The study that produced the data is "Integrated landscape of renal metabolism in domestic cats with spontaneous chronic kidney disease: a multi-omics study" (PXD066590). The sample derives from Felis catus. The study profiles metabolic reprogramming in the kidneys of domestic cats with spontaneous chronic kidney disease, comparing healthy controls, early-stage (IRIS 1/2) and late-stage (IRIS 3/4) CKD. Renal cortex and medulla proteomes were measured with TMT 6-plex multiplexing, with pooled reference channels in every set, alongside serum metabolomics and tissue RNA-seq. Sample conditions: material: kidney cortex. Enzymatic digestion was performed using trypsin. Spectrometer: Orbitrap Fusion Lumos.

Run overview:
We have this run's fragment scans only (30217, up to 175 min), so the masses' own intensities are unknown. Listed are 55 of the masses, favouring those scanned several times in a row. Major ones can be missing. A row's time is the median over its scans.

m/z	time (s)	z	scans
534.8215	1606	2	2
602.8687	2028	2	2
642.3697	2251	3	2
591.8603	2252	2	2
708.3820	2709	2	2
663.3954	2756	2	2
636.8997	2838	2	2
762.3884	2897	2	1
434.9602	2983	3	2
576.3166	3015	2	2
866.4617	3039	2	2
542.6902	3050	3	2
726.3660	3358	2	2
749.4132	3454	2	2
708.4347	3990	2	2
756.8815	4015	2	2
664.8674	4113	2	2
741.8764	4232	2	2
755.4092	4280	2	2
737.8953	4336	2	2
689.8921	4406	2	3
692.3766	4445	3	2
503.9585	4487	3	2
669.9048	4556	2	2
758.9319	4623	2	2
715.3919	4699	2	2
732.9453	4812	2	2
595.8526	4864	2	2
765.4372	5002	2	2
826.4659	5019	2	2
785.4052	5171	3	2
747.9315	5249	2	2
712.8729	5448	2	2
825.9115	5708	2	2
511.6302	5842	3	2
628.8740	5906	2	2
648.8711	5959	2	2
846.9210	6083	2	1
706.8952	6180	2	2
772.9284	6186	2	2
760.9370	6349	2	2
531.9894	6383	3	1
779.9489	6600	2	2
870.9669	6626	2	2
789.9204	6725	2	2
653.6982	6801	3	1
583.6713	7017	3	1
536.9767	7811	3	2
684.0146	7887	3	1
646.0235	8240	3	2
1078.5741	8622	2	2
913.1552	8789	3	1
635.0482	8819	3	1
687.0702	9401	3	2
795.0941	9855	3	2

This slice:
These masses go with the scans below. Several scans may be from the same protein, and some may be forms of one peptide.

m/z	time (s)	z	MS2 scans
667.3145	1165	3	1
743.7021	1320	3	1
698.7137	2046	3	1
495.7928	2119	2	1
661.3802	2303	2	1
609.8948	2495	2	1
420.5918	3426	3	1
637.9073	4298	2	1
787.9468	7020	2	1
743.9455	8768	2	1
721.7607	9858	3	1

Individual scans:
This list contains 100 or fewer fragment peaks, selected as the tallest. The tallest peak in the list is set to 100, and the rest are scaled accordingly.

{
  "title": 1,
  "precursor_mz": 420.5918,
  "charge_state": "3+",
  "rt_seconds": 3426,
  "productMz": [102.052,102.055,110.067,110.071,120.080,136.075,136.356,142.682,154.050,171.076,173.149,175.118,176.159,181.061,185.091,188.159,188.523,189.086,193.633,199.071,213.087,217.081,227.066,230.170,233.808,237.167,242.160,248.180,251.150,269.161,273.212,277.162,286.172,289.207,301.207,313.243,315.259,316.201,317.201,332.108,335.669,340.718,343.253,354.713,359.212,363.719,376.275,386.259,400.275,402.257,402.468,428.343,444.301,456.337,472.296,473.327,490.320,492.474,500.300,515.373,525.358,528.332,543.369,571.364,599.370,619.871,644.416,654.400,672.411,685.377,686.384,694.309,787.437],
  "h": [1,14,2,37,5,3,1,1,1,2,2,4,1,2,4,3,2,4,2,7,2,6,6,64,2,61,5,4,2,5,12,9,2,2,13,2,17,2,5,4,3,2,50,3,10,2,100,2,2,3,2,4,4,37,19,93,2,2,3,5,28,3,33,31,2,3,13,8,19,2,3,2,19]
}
Shortlist:
* (tmt)-ILSEDPK(tmt) (high)
Protein: VOC domain-containing protein (MCEE, A0ABI7X4Y2)
Assignments:
376.275	y1
473.327	y2
237.167	y2^2
343.253	b1
456.337	b2
543.369	b3
672.411	b4
787.437	b5
525.358	b3-H2O
654.400	b4-H2O
315.259	a1
428.343	a2
515.373	a3
644.416	a4
185.091	int(DP-CO)
189.086	int(SE-CO)
199.071	int(SE-H2O)
213.087	int(DP)
217.081	int(SE)
332.108	int(SED)
102.055	E immonium
230.170	tag ion

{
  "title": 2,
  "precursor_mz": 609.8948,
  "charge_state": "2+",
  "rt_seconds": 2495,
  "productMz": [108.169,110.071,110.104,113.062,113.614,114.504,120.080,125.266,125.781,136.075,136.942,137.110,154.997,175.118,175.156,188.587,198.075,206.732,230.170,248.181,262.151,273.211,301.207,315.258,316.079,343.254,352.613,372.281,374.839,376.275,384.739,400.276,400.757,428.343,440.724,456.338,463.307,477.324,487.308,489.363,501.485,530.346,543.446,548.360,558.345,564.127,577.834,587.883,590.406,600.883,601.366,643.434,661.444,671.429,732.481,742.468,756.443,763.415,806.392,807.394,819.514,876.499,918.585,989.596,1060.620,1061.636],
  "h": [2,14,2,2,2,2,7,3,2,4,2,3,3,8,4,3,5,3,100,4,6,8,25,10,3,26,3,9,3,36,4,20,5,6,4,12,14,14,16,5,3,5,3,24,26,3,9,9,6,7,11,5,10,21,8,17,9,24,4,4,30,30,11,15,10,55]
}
Shortlist:
* (tmt)-AVSAIATK(tmt) (very high)
Protein: Ketimine reductase mu-crystallin (CRYM, A0ABI7YTM2)
Assignments:
376.275	y1
477.324	y2
548.360	y3
661.444	y4
732.481	y5
819.514	y6
918.585	y7
301.207	b1
400.276	b2
487.308	b3
558.345	b4
671.429	b5
742.468	b6
530.346	y3-H2O
643.434	y4-H2O
273.211	a1
372.281	a2
600.883	parent-H2O^2
230.170	tag ion

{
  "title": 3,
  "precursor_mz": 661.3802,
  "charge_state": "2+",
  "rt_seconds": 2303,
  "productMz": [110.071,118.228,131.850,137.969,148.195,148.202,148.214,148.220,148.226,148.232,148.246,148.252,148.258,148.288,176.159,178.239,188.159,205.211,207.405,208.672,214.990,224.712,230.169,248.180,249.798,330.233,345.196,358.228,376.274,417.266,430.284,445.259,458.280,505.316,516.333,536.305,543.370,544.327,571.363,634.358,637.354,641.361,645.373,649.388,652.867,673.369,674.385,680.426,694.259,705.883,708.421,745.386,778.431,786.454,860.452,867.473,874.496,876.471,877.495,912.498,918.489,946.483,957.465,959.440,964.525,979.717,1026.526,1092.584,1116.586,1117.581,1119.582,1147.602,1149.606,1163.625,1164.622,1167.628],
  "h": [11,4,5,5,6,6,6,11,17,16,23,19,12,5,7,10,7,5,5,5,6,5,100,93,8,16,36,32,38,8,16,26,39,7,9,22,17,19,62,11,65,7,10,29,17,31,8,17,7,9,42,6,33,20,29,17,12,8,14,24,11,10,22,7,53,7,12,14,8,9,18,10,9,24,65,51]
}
Shortlist:
* (tmt)-QSVELC(cam)K(tmt) (very high)
Protein: Clathrin heavy chain (CLTC, A0ABI7Z5T9)
Assignments:
376.274	y1
536.305	y2
649.388	y3
778.431	y4
877.495	y5
964.525	y6
358.228	b1
445.259	b2
544.327	b3
673.369	b4
786.454	b5
946.483	b6
330.233	a1
417.266	a2
516.333	a3
645.373	a4
918.489	a6
652.867	parent-NH3^2
230.169	tag ion

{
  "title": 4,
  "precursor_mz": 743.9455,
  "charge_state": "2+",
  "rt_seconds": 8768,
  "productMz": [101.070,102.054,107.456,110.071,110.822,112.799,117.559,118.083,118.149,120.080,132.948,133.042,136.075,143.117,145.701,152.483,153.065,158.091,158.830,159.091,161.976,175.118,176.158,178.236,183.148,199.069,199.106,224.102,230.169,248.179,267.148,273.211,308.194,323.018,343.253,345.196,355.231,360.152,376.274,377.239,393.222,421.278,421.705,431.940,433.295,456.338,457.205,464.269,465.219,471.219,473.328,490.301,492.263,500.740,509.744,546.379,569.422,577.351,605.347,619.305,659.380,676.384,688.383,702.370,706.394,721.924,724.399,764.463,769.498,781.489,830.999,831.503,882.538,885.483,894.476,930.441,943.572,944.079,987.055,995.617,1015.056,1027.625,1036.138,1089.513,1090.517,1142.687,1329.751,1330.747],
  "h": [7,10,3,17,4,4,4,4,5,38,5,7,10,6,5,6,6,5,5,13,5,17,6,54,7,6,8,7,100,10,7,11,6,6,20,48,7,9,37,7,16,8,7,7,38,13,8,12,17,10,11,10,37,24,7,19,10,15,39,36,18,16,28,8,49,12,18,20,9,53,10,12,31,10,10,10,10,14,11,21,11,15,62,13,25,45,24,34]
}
Shortlist:
* (tmt)-DFLTPPLLSVR (very high)
Protein: AP-2 complex subunit alpha (AP2A1, A0ABI7ZEH1)
Assignments:
175.118	y1
781.489	y7
882.538	y8
995.617	y9
1142.687	y10
345.196	b1
492.263	b2
605.347	b3
706.394	b4
158.091	y1-NH3
764.463	y7-NH3
688.383	b4-H2O
464.269	a2
577.351	a3
308.194	int(PPL)
421.278	int(PPLL)
120.080	F immonium
230.169	tag ion

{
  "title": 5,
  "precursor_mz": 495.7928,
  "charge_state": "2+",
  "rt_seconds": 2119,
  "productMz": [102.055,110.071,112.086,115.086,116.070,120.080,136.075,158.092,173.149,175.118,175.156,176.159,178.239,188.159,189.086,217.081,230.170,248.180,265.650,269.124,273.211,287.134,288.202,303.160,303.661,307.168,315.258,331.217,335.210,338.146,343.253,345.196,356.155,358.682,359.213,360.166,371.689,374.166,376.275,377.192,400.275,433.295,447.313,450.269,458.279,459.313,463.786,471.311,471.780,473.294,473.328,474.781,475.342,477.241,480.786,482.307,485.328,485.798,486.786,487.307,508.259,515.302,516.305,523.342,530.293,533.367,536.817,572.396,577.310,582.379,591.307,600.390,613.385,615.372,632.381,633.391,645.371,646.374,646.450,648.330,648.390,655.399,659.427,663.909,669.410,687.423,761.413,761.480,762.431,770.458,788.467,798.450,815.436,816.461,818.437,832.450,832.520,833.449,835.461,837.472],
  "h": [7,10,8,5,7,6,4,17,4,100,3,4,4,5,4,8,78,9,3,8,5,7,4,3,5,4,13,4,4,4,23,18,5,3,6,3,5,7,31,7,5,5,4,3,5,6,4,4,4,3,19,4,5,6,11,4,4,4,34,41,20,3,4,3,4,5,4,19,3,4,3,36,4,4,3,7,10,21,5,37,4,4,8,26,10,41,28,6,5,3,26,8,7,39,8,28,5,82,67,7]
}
Shortlist:
* (tmt)-LGSLSER (very high)
Protein: Perilipin (PLIN3, A0ABI8AS21)
Assignments:
175.118	y1
591.307	y5
648.330	y6
343.253	b1
400.275	b2
487.307	b3
600.390	b4
687.423	b5
816.461	b6
158.092	y1-NH3
287.134	y2-NH3
374.166	y3-NH3
582.379	b4-H2O
669.410	b5-H2O
798.450	b6-H2O
315.258	a1
459.313	a3
572.396	a4
659.427	a5
788.467	a6
486.786	parent-H2O^2
102.055	E immonium
112.086	R-NH3 immonium
230.170	tag ion

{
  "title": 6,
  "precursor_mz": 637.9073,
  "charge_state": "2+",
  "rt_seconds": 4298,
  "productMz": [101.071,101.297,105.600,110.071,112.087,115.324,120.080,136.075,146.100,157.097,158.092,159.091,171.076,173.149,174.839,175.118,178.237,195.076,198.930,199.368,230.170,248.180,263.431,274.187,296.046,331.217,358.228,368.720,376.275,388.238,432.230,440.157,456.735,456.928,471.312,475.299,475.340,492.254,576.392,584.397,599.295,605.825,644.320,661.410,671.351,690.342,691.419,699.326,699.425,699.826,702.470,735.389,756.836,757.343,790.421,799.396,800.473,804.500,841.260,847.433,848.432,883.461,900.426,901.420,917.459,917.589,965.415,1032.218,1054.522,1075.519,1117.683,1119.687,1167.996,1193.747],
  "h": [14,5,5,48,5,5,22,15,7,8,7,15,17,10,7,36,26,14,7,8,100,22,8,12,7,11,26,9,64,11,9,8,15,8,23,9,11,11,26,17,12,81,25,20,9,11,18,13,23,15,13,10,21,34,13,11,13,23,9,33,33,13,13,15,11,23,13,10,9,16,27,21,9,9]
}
Shortlist:
* (tmt)-QILDTVK(tmt) (very high)
Protein: Dynamin-type G domain-containing protein (MFN1, A0ABI7Z6Y0)
Assignments:
376.275	y1
475.340	y2
576.392	y3
691.419	y4
804.500	y5
917.589	y6
358.228	b1
471.312	b2
584.397	b3
699.425	b4
800.473	b5
101.071	Q immonium
230.170	tag ion

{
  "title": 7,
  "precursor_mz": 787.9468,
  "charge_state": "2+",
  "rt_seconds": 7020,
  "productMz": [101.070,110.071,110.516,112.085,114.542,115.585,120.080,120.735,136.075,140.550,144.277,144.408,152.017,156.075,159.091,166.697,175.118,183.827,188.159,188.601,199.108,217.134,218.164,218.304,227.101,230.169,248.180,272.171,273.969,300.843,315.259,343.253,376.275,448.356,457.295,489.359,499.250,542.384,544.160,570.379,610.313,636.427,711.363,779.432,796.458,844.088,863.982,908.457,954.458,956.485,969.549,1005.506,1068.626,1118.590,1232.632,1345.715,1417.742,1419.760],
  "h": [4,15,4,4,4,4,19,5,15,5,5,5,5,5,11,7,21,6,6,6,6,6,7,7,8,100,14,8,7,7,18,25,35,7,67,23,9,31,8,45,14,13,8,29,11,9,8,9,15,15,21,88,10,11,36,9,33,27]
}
Shortlist:
* (tmt)-LNIPSTNVFANR (very high)
Protein: Phosphoserine phosphatase (PSPH, A0ABI7XMX9)
Assignments:
175.118	y1
908.457	y8
1005.506	y9
1118.590	y10
1232.632	y11
343.253	b1
457.295	b2
570.379	b3
969.549	b7
1068.626	b8
315.259	a1
542.384	a3
779.432	parent-NH3^2
499.250	int(PSTNV)
112.085	R-NH3 immonium
120.080	F immonium
230.169	tag ion

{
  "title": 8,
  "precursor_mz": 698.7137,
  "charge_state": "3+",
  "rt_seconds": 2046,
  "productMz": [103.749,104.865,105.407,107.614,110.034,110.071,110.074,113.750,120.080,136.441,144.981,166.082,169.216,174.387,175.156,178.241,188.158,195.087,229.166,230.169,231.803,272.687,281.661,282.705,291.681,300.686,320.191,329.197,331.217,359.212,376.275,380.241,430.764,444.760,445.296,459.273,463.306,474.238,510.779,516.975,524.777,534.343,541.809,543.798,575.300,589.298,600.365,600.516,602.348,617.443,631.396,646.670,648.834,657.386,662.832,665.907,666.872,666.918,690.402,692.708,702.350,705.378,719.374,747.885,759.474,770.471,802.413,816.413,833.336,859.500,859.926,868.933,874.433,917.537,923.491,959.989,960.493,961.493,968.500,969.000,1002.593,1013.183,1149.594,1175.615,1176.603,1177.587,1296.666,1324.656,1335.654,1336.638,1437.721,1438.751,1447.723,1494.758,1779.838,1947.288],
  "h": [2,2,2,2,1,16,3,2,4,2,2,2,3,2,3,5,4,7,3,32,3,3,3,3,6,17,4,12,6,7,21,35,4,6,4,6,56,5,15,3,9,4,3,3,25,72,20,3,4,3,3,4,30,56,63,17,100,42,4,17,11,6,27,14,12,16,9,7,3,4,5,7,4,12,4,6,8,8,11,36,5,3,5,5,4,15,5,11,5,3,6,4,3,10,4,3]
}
Shortlist:
* (tmt)-K(tmt)GDEC(cam)EFLGHSK(tmt) (very high)
Protein: Elongation factor Tu (TUFM, A0ABI7Z494)
Assignments:
376.275	y1
463.306	y2
600.365	y3
300.686	y3^2
657.386	y4
329.197	y4^2
770.471	y5
917.537	y6
459.273	y6^2
1335.654	y9
759.474	b3
380.241	b3^2
444.760	b4^2
524.777	b5^2
1177.587	b6
589.298	b6^2
1324.656	b7
662.832	b7^2
719.374	b8^2
1494.758	b9
747.885	b9^2
816.413	b10^2
859.926	b11^2
445.296	y2-H2O
291.681	y3-H2O^2
320.191	y4-H2O^2
1149.594	a6
1296.666	a7
692.708	parent-H2O^3
195.087	int(GH)
110.071	H immonium
120.080	F immonium
230.169	tag ion

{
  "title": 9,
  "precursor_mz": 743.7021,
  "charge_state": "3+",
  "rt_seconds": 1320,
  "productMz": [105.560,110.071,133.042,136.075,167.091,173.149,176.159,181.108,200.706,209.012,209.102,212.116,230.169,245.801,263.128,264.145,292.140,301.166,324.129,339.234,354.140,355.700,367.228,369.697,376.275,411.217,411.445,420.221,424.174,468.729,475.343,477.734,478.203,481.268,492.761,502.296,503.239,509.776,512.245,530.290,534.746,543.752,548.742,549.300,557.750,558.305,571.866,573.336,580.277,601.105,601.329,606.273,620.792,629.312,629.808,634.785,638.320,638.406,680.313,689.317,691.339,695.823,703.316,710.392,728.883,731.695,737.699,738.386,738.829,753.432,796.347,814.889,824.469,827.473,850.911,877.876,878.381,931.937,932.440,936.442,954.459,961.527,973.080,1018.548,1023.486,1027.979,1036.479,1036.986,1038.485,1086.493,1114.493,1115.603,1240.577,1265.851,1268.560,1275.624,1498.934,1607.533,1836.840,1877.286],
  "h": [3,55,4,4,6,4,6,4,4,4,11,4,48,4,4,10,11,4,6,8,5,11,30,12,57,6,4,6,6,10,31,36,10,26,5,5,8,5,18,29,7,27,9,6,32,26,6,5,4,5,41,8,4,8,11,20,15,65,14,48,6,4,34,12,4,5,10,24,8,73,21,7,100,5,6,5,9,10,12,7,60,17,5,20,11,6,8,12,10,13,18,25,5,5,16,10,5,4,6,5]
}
Shortlist:
* (tmt)-HYAHTDC(cam)PGHADYVK(tmt) (very high)
Protein: Elongation factor Tu (TUFM, A0ABI7Z494)
Assignments:
376.275	y1
475.343	y2
638.406	y3
753.432	y4
824.469	y5
961.527	y6
481.268	y6^2
1018.548	y7
509.776	y7^2
1115.603	y8
558.305	y8^2
1275.624	y9
638.320	y9^2
814.889	y12^2
931.937	y14^2
367.228	b1
530.290	b2
601.329	b3
301.166	b3^2
738.386	b4
369.697	b4^2
420.221	b5^2
954.459	b6
477.734	b6^2
1114.493	b7
557.750	b7^2
606.273	b8^2
1268.560	b9
634.785	b9^2
703.316	b10^2
738.829	b11^2
796.347	b12^2
877.876	b13^2
549.300	y8-H2O^2
629.312	y9-H2O^2
629.808	y9-NH3^2
411.217	b5-H2O^2
936.442	b6-H2O
468.729	b6-H2O^2
548.742	b7-H2O^2
339.234	a1
502.296	a2
573.336	a3
710.392	a4
1086.493	a7
1240.577	a9
737.699	parent-H2O^3
181.108	int(AH-CO)
209.102	int(AH)
292.140	int(PGH)
324.129	int(HAD)
354.140	int(HTD)
478.203	int(PGHAD)
110.071	H immonium
133.042	C(cam) immonium
136.075	Y immonium
230.169	tag ion
878.381	b13^2+i
932.440	y14^2+i

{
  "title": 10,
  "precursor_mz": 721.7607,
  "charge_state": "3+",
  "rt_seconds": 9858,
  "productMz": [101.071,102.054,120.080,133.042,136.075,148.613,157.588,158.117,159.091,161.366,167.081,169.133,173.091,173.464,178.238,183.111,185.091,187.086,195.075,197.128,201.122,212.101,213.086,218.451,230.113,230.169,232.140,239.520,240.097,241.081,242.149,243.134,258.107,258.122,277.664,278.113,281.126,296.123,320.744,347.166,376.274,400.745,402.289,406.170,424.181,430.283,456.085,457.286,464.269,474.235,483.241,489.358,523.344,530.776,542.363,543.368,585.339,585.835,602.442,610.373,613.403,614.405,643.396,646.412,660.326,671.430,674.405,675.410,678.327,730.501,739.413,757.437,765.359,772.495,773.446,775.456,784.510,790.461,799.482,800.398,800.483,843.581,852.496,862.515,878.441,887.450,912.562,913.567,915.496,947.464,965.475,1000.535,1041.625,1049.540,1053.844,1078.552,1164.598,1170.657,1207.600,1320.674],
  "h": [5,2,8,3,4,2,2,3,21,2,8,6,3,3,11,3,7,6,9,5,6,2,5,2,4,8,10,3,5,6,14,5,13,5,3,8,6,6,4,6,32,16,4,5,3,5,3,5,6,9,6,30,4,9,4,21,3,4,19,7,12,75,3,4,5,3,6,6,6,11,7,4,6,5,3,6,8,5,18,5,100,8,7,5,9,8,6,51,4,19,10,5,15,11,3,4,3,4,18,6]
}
Shortlist:
* (tmt)-EFGDSLSLEILQIIK(tmt) (very high)
Protein: Signal recognition particle subunit SRP68 (SRP68, A0ABI7XYM5)
Assignments:
376.274	y1
489.358	y2
602.442	y3
730.501	y4
843.581	y5
678.327	b4
765.359	b5
878.441	b6
965.475	b7
1078.552	b8
1207.600	b9
1320.674	b10
947.464	b7-H2O
101.071	Q immonium
102.054	E immonium
120.080	F immonium
230.169	tag ion

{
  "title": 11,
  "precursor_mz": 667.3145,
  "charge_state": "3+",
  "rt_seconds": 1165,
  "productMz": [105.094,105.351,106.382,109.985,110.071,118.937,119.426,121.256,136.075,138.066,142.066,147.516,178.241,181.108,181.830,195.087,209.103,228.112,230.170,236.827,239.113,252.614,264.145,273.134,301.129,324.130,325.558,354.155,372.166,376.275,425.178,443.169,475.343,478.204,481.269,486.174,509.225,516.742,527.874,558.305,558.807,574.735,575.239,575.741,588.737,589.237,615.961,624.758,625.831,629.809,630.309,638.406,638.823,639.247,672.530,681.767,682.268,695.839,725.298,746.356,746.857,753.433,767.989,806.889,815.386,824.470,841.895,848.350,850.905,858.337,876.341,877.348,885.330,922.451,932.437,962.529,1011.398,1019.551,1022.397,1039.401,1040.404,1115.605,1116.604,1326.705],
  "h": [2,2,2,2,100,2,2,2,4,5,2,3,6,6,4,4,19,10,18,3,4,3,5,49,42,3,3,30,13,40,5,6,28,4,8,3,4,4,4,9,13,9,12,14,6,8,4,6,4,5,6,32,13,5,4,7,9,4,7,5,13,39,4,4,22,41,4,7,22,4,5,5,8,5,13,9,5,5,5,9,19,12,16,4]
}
Compared with scan 9, the neutral mass is about 229.16 Da lighter. The peaks in common include scan 9's y1, y2, y3, y4, y5, y6^2, y8 and y8^2. Moved by the same mass: scan 9's b2 to 301.129, b3 to 372.166, b4 to 509.225, b6 to 725.298, b7 to 885.330.
Shortlist:
* HYAHTDC(cam)PGHADYVK(tmt) (very high)
Protein: Elongation factor Tu (TUFM, A0ABI7Z494)
Assignments:
376.275	y1
475.343	y2
638.406	y3
753.433	y4
824.470	y5
481.269	y6^2
1115.605	y8
558.305	y8^2
695.839	y10^2
746.356	y11^2
301.129	b2
372.166	b3
509.225	b4
725.298	b6
885.330	b7
443.169	b7^2
1039.401	b9
588.737	b10^2
681.767	b12^2
629.809	y9-NH3^2
841.895	y13-NH3^2
354.155	b3-H2O
273.134	a2
181.108	int(AH-CO)
195.087	int(GH)
209.103	int(AH)
239.113	int(HT)
324.130	int(HAD)
425.178	int(AHTD)
478.204	int(PGHAD)
110.071	H immonium
136.075	Y immonium
230.170	tag ion
630.309	y9-NH3^2+i
682.268	b12^2+i
1116.604	y8+i

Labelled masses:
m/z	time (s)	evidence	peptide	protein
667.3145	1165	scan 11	HYAHTDC(cam)PGHADYVK(tmt)	TUFM
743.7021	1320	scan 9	(tmt)-HYAHTDC(cam)PGHADYVK(tmt)	TUFM
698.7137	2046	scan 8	(tmt)-K(tmt)GDEC(cam)EFLGHSK(tmt)	TUFM
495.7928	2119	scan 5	(tmt)-LGSLSER	PLIN3
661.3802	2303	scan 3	(tmt)-QSVELC(cam)K(tmt)	CLTC
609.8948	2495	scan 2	(tmt)-AVSAIATK(tmt)	CRYM
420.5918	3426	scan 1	(tmt)-ILSEDPK(tmt)	MCEE
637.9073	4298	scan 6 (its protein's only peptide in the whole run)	(tmt)-QILDTVK(tmt)	MFN1 (rests on one peptide)
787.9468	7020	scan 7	(tmt)-LNIPSTNVFANR	PSPH
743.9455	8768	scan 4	(tmt)-DFLTPPLLSVR	AP2A1
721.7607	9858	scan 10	(tmt)-EFGDSLSLEILQIIK(tmt)	SRP68

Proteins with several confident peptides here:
- Scans 8, 9 and 11: 2 peptides of Elongation factor Tu (TUFM, A0ABI7Z494). These scans cover residues 392-406 and 557-568 of its 723 residues.